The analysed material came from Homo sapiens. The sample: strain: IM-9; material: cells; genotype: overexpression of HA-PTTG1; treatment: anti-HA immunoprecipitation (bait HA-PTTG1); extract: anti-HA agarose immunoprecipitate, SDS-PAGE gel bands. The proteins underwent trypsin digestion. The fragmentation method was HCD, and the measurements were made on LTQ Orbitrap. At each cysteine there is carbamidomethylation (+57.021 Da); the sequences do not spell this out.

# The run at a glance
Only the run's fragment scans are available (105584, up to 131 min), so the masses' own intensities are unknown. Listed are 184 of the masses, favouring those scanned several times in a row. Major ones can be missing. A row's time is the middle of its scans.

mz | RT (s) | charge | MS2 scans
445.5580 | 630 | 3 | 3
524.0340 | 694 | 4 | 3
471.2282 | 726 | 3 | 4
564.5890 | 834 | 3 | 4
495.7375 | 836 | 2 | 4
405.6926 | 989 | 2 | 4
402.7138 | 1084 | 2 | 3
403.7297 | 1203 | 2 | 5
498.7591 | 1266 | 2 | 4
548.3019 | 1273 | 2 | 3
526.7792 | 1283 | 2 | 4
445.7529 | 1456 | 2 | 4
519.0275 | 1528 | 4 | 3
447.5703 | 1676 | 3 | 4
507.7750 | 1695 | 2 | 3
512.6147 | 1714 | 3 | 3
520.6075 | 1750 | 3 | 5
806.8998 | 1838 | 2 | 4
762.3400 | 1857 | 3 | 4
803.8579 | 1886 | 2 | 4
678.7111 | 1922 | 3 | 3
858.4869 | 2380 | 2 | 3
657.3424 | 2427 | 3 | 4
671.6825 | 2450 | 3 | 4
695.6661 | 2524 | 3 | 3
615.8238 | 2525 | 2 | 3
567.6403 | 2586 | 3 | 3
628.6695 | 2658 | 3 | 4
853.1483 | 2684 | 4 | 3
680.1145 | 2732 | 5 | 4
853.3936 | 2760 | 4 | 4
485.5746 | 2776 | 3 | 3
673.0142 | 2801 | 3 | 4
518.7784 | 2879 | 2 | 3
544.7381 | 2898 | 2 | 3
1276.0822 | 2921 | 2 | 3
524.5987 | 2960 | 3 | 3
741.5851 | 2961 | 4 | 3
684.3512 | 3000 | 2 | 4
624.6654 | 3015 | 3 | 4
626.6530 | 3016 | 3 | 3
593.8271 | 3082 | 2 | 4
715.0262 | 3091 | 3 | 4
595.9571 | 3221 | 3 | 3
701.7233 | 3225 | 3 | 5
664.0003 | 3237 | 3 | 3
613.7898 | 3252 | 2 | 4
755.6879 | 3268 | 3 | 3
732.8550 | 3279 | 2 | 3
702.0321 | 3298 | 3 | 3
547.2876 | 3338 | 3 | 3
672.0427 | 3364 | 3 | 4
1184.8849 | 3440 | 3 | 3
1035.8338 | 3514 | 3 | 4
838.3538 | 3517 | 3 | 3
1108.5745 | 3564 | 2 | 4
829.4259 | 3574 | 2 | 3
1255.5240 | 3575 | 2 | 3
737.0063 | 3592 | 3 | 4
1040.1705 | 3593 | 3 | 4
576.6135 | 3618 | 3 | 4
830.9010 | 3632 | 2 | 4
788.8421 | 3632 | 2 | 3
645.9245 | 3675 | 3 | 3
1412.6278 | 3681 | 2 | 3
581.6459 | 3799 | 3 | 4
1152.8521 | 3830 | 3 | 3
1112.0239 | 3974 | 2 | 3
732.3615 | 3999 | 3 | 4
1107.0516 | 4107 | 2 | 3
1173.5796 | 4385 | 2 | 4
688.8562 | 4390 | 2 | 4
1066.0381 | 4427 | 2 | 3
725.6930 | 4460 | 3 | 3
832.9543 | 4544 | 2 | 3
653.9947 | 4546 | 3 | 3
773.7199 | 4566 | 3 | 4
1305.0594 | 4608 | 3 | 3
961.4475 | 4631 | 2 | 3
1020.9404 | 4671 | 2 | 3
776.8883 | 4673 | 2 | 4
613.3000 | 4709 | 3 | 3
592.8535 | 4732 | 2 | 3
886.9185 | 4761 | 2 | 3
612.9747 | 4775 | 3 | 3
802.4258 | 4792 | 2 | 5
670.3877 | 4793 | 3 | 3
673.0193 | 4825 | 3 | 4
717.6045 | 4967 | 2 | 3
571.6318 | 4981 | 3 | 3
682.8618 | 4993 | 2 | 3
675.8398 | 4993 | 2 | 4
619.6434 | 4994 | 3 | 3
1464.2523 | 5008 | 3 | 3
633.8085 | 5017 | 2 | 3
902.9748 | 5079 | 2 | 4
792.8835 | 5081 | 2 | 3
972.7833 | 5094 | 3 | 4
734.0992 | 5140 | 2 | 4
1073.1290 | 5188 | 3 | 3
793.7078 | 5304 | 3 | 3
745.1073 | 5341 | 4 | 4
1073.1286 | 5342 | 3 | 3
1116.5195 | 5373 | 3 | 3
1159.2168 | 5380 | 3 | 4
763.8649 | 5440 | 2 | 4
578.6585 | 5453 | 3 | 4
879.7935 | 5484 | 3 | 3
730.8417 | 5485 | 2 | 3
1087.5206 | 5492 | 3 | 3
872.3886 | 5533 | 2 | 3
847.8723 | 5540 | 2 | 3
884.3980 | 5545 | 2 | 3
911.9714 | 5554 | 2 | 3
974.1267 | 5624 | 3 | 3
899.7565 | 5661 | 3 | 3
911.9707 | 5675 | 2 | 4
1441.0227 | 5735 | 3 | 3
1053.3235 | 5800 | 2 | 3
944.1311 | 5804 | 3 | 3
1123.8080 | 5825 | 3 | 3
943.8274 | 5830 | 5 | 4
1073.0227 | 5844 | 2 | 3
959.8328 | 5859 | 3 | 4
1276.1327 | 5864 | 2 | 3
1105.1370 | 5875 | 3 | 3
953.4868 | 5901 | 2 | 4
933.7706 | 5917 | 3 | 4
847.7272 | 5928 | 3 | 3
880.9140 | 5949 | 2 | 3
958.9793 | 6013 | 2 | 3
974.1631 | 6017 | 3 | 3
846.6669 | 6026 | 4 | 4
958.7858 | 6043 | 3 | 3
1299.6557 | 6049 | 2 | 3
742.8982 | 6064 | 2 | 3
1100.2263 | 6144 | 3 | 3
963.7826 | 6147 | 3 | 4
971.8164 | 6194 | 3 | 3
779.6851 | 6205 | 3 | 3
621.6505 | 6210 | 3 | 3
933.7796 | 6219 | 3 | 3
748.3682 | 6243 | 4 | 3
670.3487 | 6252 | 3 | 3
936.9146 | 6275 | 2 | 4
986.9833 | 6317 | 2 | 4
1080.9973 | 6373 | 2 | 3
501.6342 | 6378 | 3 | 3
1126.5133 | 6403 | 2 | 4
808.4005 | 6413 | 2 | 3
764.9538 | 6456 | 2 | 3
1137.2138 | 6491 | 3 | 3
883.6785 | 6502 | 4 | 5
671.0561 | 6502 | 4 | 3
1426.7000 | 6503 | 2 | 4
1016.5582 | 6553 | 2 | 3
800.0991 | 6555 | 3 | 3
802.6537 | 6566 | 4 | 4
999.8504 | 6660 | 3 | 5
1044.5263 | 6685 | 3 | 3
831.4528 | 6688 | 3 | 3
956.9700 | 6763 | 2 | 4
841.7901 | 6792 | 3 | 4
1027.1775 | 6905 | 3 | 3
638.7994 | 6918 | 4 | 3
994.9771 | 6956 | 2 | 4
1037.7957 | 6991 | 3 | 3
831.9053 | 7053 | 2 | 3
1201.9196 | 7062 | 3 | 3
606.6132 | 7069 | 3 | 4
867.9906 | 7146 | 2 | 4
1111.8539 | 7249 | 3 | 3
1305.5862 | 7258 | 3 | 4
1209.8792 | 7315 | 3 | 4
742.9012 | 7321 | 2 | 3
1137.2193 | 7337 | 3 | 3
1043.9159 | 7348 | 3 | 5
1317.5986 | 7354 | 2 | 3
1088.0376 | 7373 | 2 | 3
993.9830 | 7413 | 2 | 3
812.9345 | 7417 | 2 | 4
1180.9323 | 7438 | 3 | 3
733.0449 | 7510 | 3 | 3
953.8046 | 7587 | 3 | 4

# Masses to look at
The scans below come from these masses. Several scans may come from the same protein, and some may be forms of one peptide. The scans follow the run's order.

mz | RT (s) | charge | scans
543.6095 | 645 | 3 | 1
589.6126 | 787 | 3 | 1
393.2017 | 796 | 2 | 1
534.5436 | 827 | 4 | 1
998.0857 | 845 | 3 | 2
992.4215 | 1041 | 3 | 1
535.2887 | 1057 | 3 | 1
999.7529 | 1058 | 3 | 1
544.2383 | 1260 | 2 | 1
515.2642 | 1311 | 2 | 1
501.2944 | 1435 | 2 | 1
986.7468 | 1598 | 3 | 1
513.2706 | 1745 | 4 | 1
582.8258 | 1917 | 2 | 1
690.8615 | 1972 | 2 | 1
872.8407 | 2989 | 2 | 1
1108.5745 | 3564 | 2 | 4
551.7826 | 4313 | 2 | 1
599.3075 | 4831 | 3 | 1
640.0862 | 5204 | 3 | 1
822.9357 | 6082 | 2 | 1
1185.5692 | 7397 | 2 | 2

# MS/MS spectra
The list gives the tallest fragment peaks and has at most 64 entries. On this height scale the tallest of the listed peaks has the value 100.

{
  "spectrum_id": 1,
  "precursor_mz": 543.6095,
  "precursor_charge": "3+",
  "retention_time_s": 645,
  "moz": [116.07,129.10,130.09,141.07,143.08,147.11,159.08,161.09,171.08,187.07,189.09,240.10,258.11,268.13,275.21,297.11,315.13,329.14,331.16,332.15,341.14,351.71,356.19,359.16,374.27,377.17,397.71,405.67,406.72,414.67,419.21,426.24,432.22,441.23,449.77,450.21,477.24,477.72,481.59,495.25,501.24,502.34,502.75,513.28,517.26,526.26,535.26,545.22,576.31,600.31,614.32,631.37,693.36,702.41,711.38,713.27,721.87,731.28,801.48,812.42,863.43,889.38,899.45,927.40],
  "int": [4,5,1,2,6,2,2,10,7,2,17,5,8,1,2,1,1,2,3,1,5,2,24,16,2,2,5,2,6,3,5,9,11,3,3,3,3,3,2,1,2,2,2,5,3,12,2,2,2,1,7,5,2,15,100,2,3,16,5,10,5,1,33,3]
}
Peptide candidates:
1. GEDKDEGPVAEQVKK	0.99
Fragment annotation: [(731.28, "b7"), (702.41, "y6"), (631.37, "y5"), (129.10, "y1-H2O"), (801.48, "y7"), (721.87, "y13(2+)"), (414.67, "b8(2+)"), (449.77, "y8(2+)"), (927.40, "b9"), (351.71, "y6(2+)"), (275.21, "y2"), (147.11, "y1"), (159.08, "a2"), (187.07, "b2"), (502.34, "y4"), (713.27, "b7-H2O"), (481.59, "y13(3+)"), (374.27, "y3"), (545.22, "b5"), (405.67, "b8-H2O(2+)"), (600.31, "y11(2+)"), (130.09, "y1-NH3")]
Likely also present: STSTPTSPGPR, charge 2, m/z 544.27; its peaks: b2 189.09, b4 377.17, y4 426.24, y5 513.28, y6 614.32, y7 711.38, y8 812.42, y9 899.45

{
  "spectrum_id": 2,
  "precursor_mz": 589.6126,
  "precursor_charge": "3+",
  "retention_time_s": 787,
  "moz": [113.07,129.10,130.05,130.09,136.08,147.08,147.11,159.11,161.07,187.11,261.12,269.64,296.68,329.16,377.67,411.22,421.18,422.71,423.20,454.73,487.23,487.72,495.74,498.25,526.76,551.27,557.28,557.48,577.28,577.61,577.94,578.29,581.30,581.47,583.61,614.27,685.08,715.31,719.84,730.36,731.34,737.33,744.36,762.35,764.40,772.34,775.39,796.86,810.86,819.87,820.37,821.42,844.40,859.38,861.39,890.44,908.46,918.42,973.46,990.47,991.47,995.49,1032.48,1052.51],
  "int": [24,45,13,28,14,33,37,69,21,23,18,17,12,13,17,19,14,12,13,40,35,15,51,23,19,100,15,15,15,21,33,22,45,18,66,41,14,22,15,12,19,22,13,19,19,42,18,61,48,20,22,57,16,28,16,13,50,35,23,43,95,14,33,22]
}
Peptide candidates:
1. DGRGPMTGSSGGDR[Dimethyl]GGFK	0.85
Fragment annotation: [(551.27, "y17(3+)"), (583.61, "p-H2O(3+)"), (821.42, "y8"), (908.46, "y9"), (810.86, "b17(2+)"), (129.10, "y1-H2O"), (772.34, "b8"), (614.27, "b6"), (454.73, "y9(2+)"), (147.11, "y1"), (130.09, "y1-NH3"), (859.38, "b9"), (498.25, "y10(2+)"), (737.33, "b16(2+)"), (715.31, "b7"), (1052.51, "y11"), (764.40, "y7"), (526.76, "y11(2+)"), (411.22, "y8(2+)"), (377.67, "b8-H2O(2+)"), (577.28, "y12(2+)"), (719.84, "y15(2+)"), (421.18, "b9-H2O(2+)"), (995.49, "y10"), (329.16, "b3"), (890.44, "y9-H2O"), (296.68, "y5(2+)")]

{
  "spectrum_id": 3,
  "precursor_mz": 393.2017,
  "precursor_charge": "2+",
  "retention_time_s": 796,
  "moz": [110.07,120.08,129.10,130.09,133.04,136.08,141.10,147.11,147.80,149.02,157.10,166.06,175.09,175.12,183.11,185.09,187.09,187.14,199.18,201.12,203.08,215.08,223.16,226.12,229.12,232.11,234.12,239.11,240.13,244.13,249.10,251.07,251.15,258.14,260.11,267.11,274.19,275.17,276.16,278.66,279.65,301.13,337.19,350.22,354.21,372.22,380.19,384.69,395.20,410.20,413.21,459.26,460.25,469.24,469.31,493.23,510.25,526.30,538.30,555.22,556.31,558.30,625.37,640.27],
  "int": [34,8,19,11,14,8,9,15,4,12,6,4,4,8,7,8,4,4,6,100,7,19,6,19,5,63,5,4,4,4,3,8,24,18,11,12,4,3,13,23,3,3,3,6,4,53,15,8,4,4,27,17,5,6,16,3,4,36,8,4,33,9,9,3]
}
Peptide candidates:
1. CVNAPPK	0.25
2. GSNLHEK as its M+1 isotope	0.05
The evidence is split between these peptides.
Fragment annotation (first sequence): [(232.11, "a2"), (526.30, "y5"), (129.10, "y1-H2O"), (380.19, "int(NAPP)"), (147.11, "y1"), (133.04, "a1"), (130.09, "y1-NH3"), (260.11, "b2"), (625.37, "y6"), (384.69, "p-NH3(2+)")]

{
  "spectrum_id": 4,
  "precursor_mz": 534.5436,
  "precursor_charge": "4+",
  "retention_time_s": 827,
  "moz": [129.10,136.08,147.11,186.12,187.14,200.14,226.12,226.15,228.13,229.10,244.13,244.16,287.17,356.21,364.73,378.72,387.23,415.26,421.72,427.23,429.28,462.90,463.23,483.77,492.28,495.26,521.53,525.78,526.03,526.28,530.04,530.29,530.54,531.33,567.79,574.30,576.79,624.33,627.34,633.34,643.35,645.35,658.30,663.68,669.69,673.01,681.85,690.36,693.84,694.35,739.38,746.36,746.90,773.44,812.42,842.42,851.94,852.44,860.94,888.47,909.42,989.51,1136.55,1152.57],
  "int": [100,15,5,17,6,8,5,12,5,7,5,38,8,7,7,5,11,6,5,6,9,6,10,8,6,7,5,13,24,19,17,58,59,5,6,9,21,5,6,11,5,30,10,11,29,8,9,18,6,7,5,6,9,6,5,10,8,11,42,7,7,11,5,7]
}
Peptide candidates:
1. KTGKPMINLYTDKDTGKPK	0.99
Fragment annotation: [(129.10, "y1-H2O"), (530.54, "p-NH3(4+)+i"), (530.29, "p-NH3(4+)"), (860.94, "y15(2+)"), (244.16, "y2"), (645.35, "y6"), (669.69, "y18(3+)"), (576.79, "y10(2+)"), (690.36, "y12(2+)"), (186.12, "int(GK)"), (530.04, "p-H2O(4+)"), (136.08, "Imm-Y"), (226.15, "y2-H2O"), (633.34, "y11(2+)"), (663.68, "b18(3+)"), (989.51, "y9"), (852.44, "y15-NH3(2+)"), (387.23, "y7(2+)"), (429.28, "y4"), (681.85, "b12(2+)"), (746.90, "y13(2+)"), (574.30, "y15(3+)"), (200.14, "int(IN-CO)"), (287.17, "b3"), (851.94, "y15-H2O(2+)"), (483.77, "b9-NH3(2+)"), (1152.57, "y10"), (495.26, "y9(2+)"), (888.47, "y8"), (229.10, "int(PM)"), (415.26, "b4"), (492.28, "b9(2+)"), (627.34, "y6-H2O"), (427.23, "b8-NH3(2+)"), (567.79, "y10-H2O(2+)"), (773.44, "y7"), (244.13, "int(DK)"), (812.42, "y14(2+)"), (147.11, "y1"), (228.13, "int(IN)"), (378.72, "b7(2+)"), (624.33, "y11-H2O(2+)"), (643.35, "b6")]

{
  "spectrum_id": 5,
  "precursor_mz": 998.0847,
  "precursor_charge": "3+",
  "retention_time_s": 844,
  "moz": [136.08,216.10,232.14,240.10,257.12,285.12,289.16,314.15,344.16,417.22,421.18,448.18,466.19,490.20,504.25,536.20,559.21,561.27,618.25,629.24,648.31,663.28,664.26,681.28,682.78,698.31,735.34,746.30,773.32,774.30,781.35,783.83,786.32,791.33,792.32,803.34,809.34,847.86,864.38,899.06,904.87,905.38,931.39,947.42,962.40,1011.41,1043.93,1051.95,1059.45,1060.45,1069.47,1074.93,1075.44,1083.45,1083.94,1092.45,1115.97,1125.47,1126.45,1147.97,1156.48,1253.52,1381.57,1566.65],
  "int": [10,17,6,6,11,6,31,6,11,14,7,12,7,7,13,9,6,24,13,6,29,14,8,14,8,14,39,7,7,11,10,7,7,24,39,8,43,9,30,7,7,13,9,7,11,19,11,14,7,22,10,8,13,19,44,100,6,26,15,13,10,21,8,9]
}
Peptide candidates:
1. QSSYSQQPYNN[Deamidated]QGQQQNM[Oxidation]ESSGSQGGR	0.50
2. QSSYSQQPYN[Deamidated]NQGQQQNM[Oxidation]ESSGSQGGR	0.40
3. QSSYSQQPYNNQ[Deamidated]GQQQNM[Oxidation]ESSGSQGGR	0.05
The doubt is over which residue is modified.
Fragment annotation (first sequence): [(1092.45, "y20(2+)"), (1083.94, "y20-NH3(2+)"), (809.34, "b7"), (735.34, "y8"), (792.32, "b7-NH3"), (289.16, "y3"), (864.38, "y9"), (648.31, "y7"), (1125.47, "y11"), (561.27, "y6"), (791.33, "b7-H2O"), (1060.45, "y20-CH4SO(2+)"), (1253.52, "y12"), (1083.45, "y20-H2O(2+)"), (1011.41, "y10"), (216.10, "b2"), (663.28, "b6-H2O"), (417.22, "y4"), (681.28, "b6"), (618.25, "int(PYNN[Deamidated]Q)"), (1147.97, "y21-NH3(2+)"), (905.38, "y17(2+)"), (504.25, "y5"), (448.18, "b4-H2O"), (344.16, "int(SQQ)"), (1043.93, "y19(2+)"), (257.12, "int(QQ)"), (962.40, "y18(2+)"), (1069.47, "b9"), (781.35, "a7"), (1156.48, "y21(2+)"), (136.08, "Imm-Y"), (1566.65, "y15"), (536.20, "b5-NH3"), (847.86, "y16(2+)"), (1381.57, "y13"), (664.26, "b6-NH3"), (682.78, "y13-NH3(2+)"), (466.19, "b4"), (783.83, "y15(2+)"), (947.42, "y10-CH4SO"), (490.20, "int(PYNN[Deamidated])"), (232.14, "y2"), (285.12, "b3-H2O"), (314.15, "int(QGQ)")]

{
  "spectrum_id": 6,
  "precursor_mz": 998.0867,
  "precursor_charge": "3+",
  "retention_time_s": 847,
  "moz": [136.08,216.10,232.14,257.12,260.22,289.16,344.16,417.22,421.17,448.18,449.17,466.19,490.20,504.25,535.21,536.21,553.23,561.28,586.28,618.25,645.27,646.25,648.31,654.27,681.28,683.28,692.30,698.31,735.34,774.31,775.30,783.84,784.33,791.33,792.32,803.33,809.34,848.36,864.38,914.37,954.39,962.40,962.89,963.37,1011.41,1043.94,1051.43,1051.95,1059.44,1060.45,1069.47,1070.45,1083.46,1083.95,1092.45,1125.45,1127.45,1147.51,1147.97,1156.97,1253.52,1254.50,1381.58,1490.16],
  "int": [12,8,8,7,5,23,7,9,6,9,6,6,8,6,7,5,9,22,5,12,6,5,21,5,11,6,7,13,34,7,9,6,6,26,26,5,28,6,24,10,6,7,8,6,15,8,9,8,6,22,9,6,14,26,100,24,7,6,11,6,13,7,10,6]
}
Peptide candidates:
1. QSSYSQQPYNN[Deamidated]QGQQQNM[Oxidation]ESSGSQGGR	0.45
2. QSSYSQQPYN[Deamidated]NQGQQQNM[Oxidation]ESSGSQGGR	0.25
3. QSSYSQQPYNNQ[Deamidated]GQQQNM[Oxidation]ESSGSQGGR	0.15
4. QSSYSQQPYNNQGQ[Deamidated]QQNM[Oxidation]ESSGSQGGR	0.10
The doubt is over which residue is modified.
Fragment annotation (first sequence): [(1092.45, "y20(2+)"), (735.34, "y8"), (809.34, "b7"), (1083.95, "y20-NH3(2+)"), (791.33, "b7-H2O"), (792.32, "b7-NH3"), (1125.45, "y11"), (864.38, "y9"), (289.16, "y3"), (561.28, "y6"), (1060.45, "y20-CH4SO(2+)"), (648.31, "y7"), (1011.41, "y10"), (1083.46, "y20-H2O(2+)"), (1253.52, "y12"), (136.08, "Imm-Y"), (618.25, "y12-H2O(2+)"), (681.28, "b6"), (1147.97, "y21-NH3(2+)"), (1381.58, "y13"), (553.23, "b5"), (448.18, "b4-H2O"), (1069.47, "b9"), (1051.43, "b9-H2O"), (417.22, "y4"), (232.14, "y2"), (490.20, "int(PYNN[Deamidated])"), (216.10, "b2"), (1043.94, "y19(2+)"), (535.21, "b5-H2O"), (257.12, "int(QQ)"), (962.40, "y18(2+)"), (344.16, "int(SQQ)"), (466.19, "b4"), (784.33, "y15(2+)+i"), (449.17, "b4-NH3"), (783.84, "y15(2+)"), (504.25, "y5"), (536.21, "b5-NH3")]

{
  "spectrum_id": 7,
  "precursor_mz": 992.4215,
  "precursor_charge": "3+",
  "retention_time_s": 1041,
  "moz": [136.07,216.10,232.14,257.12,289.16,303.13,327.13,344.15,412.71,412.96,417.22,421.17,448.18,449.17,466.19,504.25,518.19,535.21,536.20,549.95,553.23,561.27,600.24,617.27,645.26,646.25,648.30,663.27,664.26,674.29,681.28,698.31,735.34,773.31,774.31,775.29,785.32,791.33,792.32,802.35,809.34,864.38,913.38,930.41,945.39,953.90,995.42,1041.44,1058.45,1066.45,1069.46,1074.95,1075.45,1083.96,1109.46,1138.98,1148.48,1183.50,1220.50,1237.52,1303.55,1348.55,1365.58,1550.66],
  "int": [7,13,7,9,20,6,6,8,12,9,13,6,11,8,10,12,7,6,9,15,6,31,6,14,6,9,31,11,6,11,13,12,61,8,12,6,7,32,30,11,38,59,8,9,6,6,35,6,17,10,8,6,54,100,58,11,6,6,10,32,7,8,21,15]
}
Peptide candidates:
1. QSSYSQQPYNNQGQQQNMESSGSQGGR	0.99
Fragment annotation: [(1083.96, "y20(2+)"), (735.34, "y8"), (864.38, "y9"), (1109.46, "y11"), (1075.45, "y20-NH3(2+)"), (809.34, "b7"), (995.42, "y10"), (791.33, "b7-H2O"), (1237.52, "y12"), (561.27, "y6"), (648.30, "y7"), (792.32, "b7-NH3"), (1365.58, "y13"), (289.16, "y3"), (1550.66, "y15"), (617.27, "int(PYNNQ)"), (216.10, "b2"), (681.28, "b6"), (417.22, "y4"), (504.25, "y5"), (663.27, "b6-H2O"), (674.29, "y13-H2O(2+)"), (448.18, "b4-H2O"), (1138.98, "y21-H2O(2+)"), (466.19, "b4"), (1220.50, "y12-NH3"), (257.12, "int(QQ)"), (536.20, "b5-NH3"), (1348.55, "y13-NH3"), (344.15, "int(SQQ)"), (1069.46, "b9"), (449.17, "b4-NH3"), (136.07, "Imm-Y"), (232.14, "y2"), (953.90, "y18(2+)"), (553.23, "b5"), (1074.95, "y20-H2O(2+)"), (303.13, "b3"), (945.39, "y18-NH3(2+)"), (1183.50, "b10"), (535.21, "b5-H2O"), (664.26, "b6-NH3")]

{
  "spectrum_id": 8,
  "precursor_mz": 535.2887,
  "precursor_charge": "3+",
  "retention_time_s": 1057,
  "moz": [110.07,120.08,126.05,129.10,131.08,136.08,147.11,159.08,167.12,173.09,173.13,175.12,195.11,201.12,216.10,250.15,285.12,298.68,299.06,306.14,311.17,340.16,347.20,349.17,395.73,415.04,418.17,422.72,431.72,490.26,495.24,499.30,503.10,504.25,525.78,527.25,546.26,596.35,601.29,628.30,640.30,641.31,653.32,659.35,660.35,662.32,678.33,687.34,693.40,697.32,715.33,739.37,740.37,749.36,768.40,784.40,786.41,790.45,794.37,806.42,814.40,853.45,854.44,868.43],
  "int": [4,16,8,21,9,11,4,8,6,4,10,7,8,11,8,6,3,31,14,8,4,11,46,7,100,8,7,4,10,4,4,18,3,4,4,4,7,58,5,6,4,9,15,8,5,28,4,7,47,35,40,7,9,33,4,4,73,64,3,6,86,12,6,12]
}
Peptide candidates:
1. RPSGETSVPPPPAVGR	0.99
Fragment annotation: [(395.73, "y8(2+)"), (814.40, "b8"), (786.41, "a8"), (790.45, "y8"), (596.35, "y6"), (693.40, "y7"), (347.20, "y7(2+)"), (715.33, "b7"), (697.32, "b7-H2O"), (298.68, "y6(2+)"), (499.30, "y5"), (306.14, "b6-NH3(2+)"), (195.11, "int(PP)"), (687.34, "a7"), (349.17, "b7-H2O(2+)"), (175.12, "y1"), (628.30, "b6"), (167.12, "int(PP-CO)"), (250.15, "y5(2+)"), (527.25, "b5")]

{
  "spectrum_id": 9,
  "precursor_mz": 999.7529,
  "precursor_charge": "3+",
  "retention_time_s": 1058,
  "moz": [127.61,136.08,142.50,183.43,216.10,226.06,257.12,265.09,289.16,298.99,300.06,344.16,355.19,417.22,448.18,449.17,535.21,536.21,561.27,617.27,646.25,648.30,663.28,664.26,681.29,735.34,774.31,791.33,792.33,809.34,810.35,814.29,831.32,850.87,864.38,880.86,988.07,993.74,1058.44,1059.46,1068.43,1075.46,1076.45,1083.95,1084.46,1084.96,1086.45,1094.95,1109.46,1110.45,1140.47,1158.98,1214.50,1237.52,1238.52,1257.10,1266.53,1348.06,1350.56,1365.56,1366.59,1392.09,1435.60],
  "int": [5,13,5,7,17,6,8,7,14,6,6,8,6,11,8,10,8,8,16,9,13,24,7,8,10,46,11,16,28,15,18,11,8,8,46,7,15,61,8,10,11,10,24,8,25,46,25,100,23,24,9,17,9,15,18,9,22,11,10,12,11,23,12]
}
Peptide candidates: none found

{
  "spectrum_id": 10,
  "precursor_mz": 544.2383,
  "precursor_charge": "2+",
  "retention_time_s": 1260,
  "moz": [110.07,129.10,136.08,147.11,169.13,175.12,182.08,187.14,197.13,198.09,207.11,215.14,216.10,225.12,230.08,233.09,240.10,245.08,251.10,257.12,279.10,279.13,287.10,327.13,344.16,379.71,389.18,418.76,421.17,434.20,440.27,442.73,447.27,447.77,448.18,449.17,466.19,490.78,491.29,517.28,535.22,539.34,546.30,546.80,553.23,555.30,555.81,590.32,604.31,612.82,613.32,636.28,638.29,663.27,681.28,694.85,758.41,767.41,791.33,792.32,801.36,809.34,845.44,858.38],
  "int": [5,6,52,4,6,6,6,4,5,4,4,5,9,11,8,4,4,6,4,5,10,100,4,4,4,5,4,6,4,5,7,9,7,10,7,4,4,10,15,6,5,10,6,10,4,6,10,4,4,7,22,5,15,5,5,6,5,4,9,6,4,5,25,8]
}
Relative to scan 7, the neutral mass is about 1887.78 Da lighter. Shared peaks include that scan's b2, b4, b5, b6 and b7.
Peptide candidates:
1. QSSYSQQPY	0.99
Fragment annotation: [(279.13, "y2"), (136.08, "Imm-Y"), (791.33, "b7-H2O"), (216.10, "b2"), (448.18, "b4-H2O"), (792.32, "b7-NH3"), (182.08, "y1"), (681.28, "b6"), (663.27, "b6-H2O"), (535.22, "b5-H2O"), (809.34, "b7"), (449.17, "b4-NH3"), (389.18, "y3-H2O"), (466.19, "b4"), (344.16, "int(SQQ)"), (553.23, "b5"), (198.09, "b2-H2O")]

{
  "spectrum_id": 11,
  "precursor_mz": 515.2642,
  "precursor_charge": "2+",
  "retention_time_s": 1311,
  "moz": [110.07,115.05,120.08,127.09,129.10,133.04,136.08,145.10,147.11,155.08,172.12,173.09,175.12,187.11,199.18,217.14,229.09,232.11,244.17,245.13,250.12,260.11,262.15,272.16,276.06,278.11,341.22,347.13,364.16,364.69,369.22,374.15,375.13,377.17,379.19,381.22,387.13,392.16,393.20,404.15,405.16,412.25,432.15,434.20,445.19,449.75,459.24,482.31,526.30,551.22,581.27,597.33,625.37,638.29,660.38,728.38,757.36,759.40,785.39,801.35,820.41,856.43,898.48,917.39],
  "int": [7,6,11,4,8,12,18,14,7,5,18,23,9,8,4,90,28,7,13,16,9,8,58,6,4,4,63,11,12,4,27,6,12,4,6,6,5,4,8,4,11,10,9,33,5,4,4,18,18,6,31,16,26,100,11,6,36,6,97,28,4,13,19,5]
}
Peptide candidates:
1. MLCVNAPPK	0.99
Fragment annotation: [(785.39, "y7"), (217.14, "a2"), (341.22, "y3"), (625.37, "y6"), (898.48, "y8"), (526.30, "y5"), (245.13, "b2"), (244.17, "y2"), (133.04, "Imm-C(cam)"), (405.16, "b3"), (412.25, "y4"), (393.20, "y7(2+)"), (129.10, "y1-H2O"), (147.11, "y1"), (374.15, "int(CVN)"), (445.19, "int(CVNA)"), (449.75, "y8(2+)")]
Likely also present: TAVCDIPPR, charge 2, m/z 514.76; its peaks: b2 173.09, y1 175.12, y3 369.22, y4 482.31, y5 597.33, y6 757.36, y7 856.43

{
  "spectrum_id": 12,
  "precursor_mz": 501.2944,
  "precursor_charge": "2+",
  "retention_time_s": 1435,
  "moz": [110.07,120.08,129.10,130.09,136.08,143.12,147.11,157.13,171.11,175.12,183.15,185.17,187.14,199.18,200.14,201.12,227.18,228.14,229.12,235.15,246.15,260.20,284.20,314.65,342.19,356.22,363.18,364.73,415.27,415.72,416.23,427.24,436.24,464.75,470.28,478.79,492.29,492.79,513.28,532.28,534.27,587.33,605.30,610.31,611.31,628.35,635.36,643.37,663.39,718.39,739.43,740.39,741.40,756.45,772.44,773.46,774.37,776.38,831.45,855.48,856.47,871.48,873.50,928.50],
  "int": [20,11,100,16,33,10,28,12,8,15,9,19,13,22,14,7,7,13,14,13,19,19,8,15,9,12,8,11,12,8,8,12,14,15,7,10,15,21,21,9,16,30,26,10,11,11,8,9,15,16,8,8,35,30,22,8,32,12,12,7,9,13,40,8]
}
Peptide candidates:
1. KTGKPMINL	0.99
Fragment annotation: [(873.50, "y8"), (756.45, "b7"), (587.33, "y5"), (772.44, "y7"), (492.79, "p-NH3(2+)"), (246.15, "y2"), (492.29, "p-H2O(2+)"), (229.12, "y2-NH3"), (228.14, "y2-H2O"), (427.24, "b8-NH3(2+)"), (415.27, "b4"), (643.37, "b6"), (342.19, "int(PMI)"), (856.47, "y8-NH3"), (739.43, "b7-NH3"), (855.48, "y8-H2O")]

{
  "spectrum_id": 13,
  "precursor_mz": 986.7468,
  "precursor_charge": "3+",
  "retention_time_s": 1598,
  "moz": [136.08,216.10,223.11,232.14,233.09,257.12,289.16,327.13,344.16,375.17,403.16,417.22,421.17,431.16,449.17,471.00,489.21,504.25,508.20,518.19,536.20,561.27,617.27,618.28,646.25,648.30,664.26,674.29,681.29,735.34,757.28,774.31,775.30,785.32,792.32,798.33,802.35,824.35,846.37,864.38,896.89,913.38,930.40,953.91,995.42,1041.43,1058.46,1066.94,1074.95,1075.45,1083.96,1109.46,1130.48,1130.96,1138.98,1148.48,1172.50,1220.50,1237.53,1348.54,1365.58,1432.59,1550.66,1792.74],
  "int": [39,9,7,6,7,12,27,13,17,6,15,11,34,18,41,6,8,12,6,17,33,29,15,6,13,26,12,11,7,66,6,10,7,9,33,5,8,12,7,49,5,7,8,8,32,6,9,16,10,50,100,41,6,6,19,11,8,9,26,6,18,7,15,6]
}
Relative to scan 7, the neutral mass is about 17.02 Da lighter. Shared peaks include scan 7's y9, y10, y11, y12, y13, y15, y18(2+) and y20(2+). Shifted by that mass: scan 7's b4 to 449.17, b5 to 536.20, b6 to 664.26, b7 to 792.32.
Peptide candidates:
1. [Gln->pyro-Glu]-QSSYSQQPYNNQGQQQNMESSGSQGGR	0.99
Fragment annotation: [(1083.96, "y20(2+)"), (735.34, "y8"), (1075.45, "y20-NH3(2+)"), (864.38, "y9"), (1109.46, "y11"), (449.17, "b4"), (136.08, "Imm-Y"), (421.17, "a4"), (792.32, "b7"), (536.20, "b5"), (995.42, "y10"), (561.27, "y6"), (289.16, "y3"), (648.30, "y7"), (1237.53, "y12"), (1138.98, "y21-H2O(2+)"), (431.16, "b4-H2O"), (1365.58, "y13"), (344.16, "int(SQQ)"), (518.19, "b5-H2O"), (617.27, "int(PYNNQ)"), (1550.66, "y15"), (646.25, "b6-H2O"), (664.26, "b6"), (504.25, "y5"), (257.12, "int(QQ)"), (417.22, "y4"), (674.29, "y13-H2O(2+)"), (774.31, "b7-H2O"), (1074.95, "y20-H2O(2+)"), (1220.50, "y12-NH3"), (216.10, "int(SQ)"), (489.21, "y10-H2O(2+)"), (953.91, "y18(2+)"), (846.37, "y9-H2O"), (1348.54, "y13-NH3"), (232.14, "y2"), (375.17, "int(PYN)"), (896.89, "y17(2+)")]

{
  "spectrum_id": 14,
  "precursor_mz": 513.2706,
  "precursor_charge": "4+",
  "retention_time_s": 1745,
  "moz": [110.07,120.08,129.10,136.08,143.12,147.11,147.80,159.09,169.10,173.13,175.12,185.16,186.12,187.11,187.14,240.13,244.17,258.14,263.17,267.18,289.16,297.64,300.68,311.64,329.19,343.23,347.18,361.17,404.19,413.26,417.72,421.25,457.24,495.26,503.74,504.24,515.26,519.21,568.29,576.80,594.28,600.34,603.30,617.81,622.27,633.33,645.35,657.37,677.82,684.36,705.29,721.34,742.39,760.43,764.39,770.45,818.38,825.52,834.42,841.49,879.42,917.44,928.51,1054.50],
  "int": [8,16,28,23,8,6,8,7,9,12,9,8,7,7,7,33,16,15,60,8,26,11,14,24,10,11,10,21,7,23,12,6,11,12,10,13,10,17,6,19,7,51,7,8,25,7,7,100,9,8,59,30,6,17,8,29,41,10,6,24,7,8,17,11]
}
Peptide candidates: unknown

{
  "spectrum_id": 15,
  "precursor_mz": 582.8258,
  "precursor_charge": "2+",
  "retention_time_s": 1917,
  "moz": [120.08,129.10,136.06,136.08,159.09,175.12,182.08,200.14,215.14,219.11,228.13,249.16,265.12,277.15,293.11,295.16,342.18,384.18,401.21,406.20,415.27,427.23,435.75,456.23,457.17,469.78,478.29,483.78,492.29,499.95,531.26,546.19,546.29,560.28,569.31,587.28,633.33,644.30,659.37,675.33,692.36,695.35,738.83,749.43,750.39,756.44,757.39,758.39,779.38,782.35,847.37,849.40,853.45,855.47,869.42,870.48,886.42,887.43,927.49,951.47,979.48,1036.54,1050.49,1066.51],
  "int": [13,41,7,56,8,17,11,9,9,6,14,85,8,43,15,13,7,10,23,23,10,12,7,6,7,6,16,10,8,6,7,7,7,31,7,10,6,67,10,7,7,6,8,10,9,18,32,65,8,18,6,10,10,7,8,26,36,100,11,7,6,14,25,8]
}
Compared with scan 12, this peptide measures about 163.06 Da heavier. Shared peaks include scan 12's b4 and b7. Shifted by that mass: scan 12's y5 to 750.39 (y6 here), y8 to 1036.54 (y9 here).
Peptide candidates:
1. KTGKPMINLY	0.99
Fragment annotation: [(136.08, "Imm-Y"), (277.15, "y2-H2O"), (870.48, "b8"), (756.44, "b7"), (1036.54, "y9"), (295.16, "y2"), (427.23, "b8-NH3(2+)"), (182.08, "y1"), (483.78, "b9-NH3(2+)"), (415.27, "b4"), (853.45, "b8-NH3"), (750.39, "y6"), (492.29, "b9(2+)"), (435.75, "b8(2+)")]

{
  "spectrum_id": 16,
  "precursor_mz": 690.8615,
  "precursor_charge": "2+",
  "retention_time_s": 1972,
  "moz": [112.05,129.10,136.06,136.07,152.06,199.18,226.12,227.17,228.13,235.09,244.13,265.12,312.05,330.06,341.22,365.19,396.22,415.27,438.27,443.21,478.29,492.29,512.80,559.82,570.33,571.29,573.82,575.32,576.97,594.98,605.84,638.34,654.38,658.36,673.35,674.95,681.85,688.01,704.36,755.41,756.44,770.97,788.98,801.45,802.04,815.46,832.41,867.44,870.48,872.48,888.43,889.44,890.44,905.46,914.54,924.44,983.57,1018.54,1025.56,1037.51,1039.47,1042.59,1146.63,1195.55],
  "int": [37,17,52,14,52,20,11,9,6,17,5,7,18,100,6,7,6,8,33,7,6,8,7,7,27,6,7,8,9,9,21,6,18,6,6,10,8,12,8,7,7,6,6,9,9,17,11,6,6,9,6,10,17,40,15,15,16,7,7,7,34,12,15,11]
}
Compared with scan 15, this peptide measures about 216.07 Da heavier. The peaks in common include scan 15's b4, b7, b8 and b9(2+).
Peptide candidates:
1. KTGKPMINLYTD	0.70
Fragment annotation: [(235.09, "y2"), (983.57, "b9"), (1146.63, "b10"), (136.07, "Imm-Y"), (415.27, "b4"), (492.29, "b9(2+)"), (681.85, "p-H2O(2+)"), (573.82, "b10(2+)"), (756.44, "b7"), (870.48, "b8")]

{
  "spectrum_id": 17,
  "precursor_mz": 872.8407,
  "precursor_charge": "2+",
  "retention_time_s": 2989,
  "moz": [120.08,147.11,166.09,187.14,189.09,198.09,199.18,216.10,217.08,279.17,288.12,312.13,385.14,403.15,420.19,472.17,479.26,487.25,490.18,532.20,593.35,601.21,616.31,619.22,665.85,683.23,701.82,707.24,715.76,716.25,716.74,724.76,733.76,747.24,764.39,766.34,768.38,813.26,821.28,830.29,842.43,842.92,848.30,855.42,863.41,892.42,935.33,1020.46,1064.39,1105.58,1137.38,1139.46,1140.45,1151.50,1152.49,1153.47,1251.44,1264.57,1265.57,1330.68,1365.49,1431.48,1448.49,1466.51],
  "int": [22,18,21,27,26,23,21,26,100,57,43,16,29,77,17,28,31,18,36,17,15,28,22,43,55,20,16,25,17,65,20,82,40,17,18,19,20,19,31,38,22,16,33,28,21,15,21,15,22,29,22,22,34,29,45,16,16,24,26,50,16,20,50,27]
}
Peptide candidates:
1. TDADSESDNSDNNTIF	0.99
Fragment annotation: [(217.08, "b2"), (403.15, "b4"), (279.17, "y2"), (1448.49, "b14-H2O"), (288.12, "b3"), (619.22, "b6"), (490.18, "b5"), (821.28, "b8"), (385.14, "b4-H2O"), (472.17, "b5-H2O"), (601.21, "b6-H2O"), (1466.51, "b14"), (189.09, "a2"), (1137.38, "b11"), (120.08, "Imm-F"), (935.33, "b9"), (166.09, "y1"), (1251.44, "b12")]

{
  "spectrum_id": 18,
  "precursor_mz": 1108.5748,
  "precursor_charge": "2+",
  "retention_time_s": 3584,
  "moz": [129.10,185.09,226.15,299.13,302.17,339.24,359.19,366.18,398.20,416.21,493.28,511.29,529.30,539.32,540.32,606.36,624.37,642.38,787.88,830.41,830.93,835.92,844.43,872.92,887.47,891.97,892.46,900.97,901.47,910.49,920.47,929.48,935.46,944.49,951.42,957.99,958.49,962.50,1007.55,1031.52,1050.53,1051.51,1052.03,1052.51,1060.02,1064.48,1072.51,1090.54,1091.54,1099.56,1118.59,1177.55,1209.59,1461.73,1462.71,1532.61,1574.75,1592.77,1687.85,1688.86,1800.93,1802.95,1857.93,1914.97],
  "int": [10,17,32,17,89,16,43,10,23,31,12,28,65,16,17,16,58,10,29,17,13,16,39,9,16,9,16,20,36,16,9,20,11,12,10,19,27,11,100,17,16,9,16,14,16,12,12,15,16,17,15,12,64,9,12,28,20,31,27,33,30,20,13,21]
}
Peptide candidates:
1. IPKPSTPPGSSCPPGNILGGPSV	0.90
Fragment annotation: [(1007.55, "y11"), (302.17, "y3"), (529.30, "y6"), (1209.59, "b12"), (624.37, "b6"), (359.19, "y4"), (844.43, "b17(2+)"), (901.47, "b18(2+)+i"), (1688.86, "b17+i"), (226.15, "int(PK)"), (416.21, "y5"), (1592.77, "y17"), (1800.93, "b18"), (787.88, "b16(2+)"), (511.29, "y6-H2O"), (958.49, "b20(2+)+i"), (1687.85, "b17"), (398.20, "y5-H2O"), (1914.97, "b20"), (929.48, "b19(2+)"), (900.97, "b18(2+)"), (957.99, "b20(2+)"), (1099.56, "p-H2O(2+)"), (185.09, "int(PS)"), (299.13, "int(GGPS)"), (910.49, "y10"), (606.36, "b6-H2O"), (339.24, "b3"), (892.46, "b18-NH3(2+)"), (1052.03, "y22(2+)"), (366.18, "int(PPGN)"), (642.38, "y7"), (891.97, "b18-H2O(2+)"), (920.47, "b19-H2O(2+)")]

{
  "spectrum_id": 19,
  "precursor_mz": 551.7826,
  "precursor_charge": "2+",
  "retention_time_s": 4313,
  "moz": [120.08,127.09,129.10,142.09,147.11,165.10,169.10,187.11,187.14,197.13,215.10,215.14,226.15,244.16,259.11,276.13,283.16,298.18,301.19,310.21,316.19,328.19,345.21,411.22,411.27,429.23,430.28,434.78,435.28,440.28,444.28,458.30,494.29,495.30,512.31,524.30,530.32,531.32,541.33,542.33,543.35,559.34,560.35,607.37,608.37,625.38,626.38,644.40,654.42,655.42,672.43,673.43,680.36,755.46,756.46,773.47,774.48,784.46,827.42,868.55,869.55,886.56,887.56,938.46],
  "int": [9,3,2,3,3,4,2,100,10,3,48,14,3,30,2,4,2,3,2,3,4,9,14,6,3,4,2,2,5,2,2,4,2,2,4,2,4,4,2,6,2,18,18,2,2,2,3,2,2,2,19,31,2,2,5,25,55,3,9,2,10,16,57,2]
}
Peptide candidates:
1. FQFFSGIEK	0.40
Fragment annotation: [(120.08, "Imm-F"), (827.42, "b7"), (429.23, "y4-NH3"), (276.13, "b2"), (147.11, "y1"), (680.36, "y6"), (129.10, "y1-H2O"), (938.46, "b8-H2O"), (259.11, "b2-NH3")]

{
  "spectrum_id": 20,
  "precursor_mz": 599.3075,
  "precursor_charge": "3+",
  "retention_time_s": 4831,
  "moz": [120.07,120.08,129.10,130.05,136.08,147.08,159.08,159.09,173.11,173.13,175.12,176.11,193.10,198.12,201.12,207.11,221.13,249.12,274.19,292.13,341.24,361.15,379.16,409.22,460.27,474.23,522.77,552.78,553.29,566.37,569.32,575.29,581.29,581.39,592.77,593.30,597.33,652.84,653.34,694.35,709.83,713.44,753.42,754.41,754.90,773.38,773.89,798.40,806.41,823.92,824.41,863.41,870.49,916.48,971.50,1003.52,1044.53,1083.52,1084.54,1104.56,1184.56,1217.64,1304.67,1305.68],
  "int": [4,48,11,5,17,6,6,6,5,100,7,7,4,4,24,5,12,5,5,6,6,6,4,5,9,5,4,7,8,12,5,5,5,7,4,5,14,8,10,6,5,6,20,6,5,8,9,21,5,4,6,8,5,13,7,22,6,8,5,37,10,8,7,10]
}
Peptide candidates:
1. TVSGFSLTSYGVHWVR	0.99
Fragment annotation: [(173.13, "a2"), (120.08, "Imm-F"), (1104.56, "y9"), (201.12, "b2"), (1003.52, "y8"), (798.40, "y14(2+)"), (753.42, "y6"), (136.08, "Imm-Y"), (597.33, "y4"), (916.48, "y7"), (1305.68, "y11+i"), (653.34, "y11(2+)+i"), (460.27, "y3"), (1217.64, "y10"), (652.84, "y11(2+)"), (552.78, "y9(2+)"), (1304.67, "y11"), (175.12, "y1"), (292.13, "int(SGF)"), (159.09, "Imm-W"), (593.30, "p-H2O(3+)"), (474.23, "b5-H2O"), (274.19, "y2"), (379.16, "int(SGFS)")]

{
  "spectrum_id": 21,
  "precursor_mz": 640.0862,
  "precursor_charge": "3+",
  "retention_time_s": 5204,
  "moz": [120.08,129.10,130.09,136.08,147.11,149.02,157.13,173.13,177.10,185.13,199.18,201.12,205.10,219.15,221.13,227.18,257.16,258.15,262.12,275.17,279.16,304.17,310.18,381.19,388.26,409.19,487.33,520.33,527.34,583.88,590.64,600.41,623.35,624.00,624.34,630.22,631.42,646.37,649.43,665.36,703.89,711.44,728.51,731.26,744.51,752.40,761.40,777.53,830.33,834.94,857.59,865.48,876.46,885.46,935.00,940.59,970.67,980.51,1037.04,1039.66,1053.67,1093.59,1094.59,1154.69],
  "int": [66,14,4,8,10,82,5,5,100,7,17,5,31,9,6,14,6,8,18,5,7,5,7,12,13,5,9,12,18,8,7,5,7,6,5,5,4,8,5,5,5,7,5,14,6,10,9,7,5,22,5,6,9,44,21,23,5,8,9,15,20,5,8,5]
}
Peptide candidates: no peptide assigned

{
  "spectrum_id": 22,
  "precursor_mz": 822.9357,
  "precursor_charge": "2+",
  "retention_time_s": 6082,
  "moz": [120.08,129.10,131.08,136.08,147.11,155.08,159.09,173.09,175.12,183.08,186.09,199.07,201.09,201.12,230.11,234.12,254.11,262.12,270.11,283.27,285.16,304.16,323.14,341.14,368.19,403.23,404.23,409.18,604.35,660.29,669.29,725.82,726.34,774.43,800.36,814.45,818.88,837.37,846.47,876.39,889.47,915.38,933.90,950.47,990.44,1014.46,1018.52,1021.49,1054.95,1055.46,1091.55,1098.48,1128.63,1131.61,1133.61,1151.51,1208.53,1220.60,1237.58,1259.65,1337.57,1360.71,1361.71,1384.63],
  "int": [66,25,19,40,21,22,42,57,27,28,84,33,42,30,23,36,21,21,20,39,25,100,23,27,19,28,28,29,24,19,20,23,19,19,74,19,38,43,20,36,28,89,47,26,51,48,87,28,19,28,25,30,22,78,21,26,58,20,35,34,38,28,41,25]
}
Peptide candidates:
1. ANVTQIEDAVSLWAK	0.99
Fragment annotation: [(1018.52, "y9"), (186.09, "b2"), (1131.61, "y10"), (159.09, "Imm-W"), (1361.71, "y12+i"), (1259.65, "y11"), (201.12, "y2-NH3"), (404.23, "y3"), (889.47, "y8"), (1360.71, "y12"), (129.10, "y1-H2O"), (285.16, "b3"), (604.35, "y5"), (147.11, "y1"), (368.19, "b4-H2O")]

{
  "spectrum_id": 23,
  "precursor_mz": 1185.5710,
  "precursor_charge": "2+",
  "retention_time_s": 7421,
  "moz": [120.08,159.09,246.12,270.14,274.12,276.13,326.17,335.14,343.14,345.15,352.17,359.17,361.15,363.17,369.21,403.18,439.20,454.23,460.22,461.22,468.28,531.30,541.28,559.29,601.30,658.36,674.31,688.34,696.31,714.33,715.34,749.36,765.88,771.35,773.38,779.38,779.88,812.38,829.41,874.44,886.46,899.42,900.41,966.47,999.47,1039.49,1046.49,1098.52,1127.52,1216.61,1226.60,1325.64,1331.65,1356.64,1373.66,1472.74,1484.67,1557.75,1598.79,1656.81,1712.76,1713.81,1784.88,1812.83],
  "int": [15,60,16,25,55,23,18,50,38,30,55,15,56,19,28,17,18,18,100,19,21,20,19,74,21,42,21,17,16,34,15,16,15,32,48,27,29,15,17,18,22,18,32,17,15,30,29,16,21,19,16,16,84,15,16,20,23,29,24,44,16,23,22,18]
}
Peptide candidates:
1. VTCVVVDISKDDPEVQFSWF	0.99
Fragment annotation: [(460.22, "b4"), (1331.65, "b12"), (559.29, "b5"), (159.09, "Imm-W"), (361.15, "b3"), (274.12, "int(SW)"), (352.17, "y2"), (773.38, "b7"), (1656.81, "b15"), (658.36, "b6"), (343.14, "b3-H2O"), (714.33, "y5"), (345.15, "int(QFS-H2O)"), (1039.49, "y8"), (1557.75, "b14"), (779.88, "b14(2+)+i"), (779.38, "b14(2+)"), (276.13, "int(QF)"), (1484.67, "y12"), (886.46, "b8"), (1784.88, "b16"), (1127.52, "y19-NH3(2+)"), (601.30, "int(PEVQF)"), (1216.61, "b11"), (363.17, "int(QFS)"), (541.28, "b5-H2O"), (439.20, "y3"), (326.17, "int(PEV)"), (454.23, "int(PEVQ)"), (966.47, "b17(2+)"), (696.31, "y5-H2O"), (246.12, "int(SW-CO)"), (359.17, "int(CVV)"), (120.08, "Imm-F")]

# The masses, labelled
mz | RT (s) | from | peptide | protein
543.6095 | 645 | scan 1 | GEDKDEGPVAEQVKK | ATXN2L
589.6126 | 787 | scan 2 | DGRGPMTGSSGGDR[Dimethyl]GGFK | TAF15
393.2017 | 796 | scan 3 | CVNAPPK (only a guess) | FAM98A, if the peptide is right
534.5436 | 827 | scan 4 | KTGKPMINLYTDKDTGKPK | TAF15
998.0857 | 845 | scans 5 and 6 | QSSYSQQPYNN[Deamidated]QGQQQNM[Oxidation]ESSGSQGGR (site uncertain) | TAF15
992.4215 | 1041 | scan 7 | QSSYSQQPYNNQGQQQNMESSGSQGGR | TAF15
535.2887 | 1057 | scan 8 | RPSGETSVPPPPAVGR | ATXN2L
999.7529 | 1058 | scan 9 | no label | -
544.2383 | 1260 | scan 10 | QSSYSQQPY | TAF15
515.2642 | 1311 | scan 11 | MLCVNAPPK | FAM98A
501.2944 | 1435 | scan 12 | KTGKPMINL | TAF15
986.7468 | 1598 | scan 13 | [Gln->pyro-Glu]-QSSYSQQPYNNQGQQQNMESSGSQGGR | TAF15
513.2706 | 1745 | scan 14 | no label | -
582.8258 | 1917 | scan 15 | KTGKPMINLY | TAF15
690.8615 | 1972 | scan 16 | KTGKPMINLYTD (uncertain) | TAF15, if the peptide is right
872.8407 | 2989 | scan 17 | TDADSESDNSDNNTIF | TAF15
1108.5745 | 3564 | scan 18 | IPKPSTPPGSSCPPGNILGGPSV | -
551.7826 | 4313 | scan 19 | FQFFSGIEK (only a guess) | FAM98A, if the peptide is right
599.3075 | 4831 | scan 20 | TVSGFSLTSYGVHWVR | -
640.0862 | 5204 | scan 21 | no label | -
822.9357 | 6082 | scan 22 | ANVTQIEDAVSLWAK | SF3A3
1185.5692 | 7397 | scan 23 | VTCVVVDISKDDPEVQFSWF | -

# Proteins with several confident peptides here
- Scans 1 and 8: 2 peptides of Ataxin-2-like protein (ATXN2L, Q8WWM7). These scans cover residues 428-443 and 642-656 of its 1075 residues.
- Scans 2, 4, 5, 6, 7, 10, 12, 13, 15 and 17: 7 peptides of TATA-binding protein-associated factor 2N (TAF15, Q92804). These scans cover residues 75-101, 193-210, 222-237 and 265-283 of its 592 residues. Scan 16 may belong here too.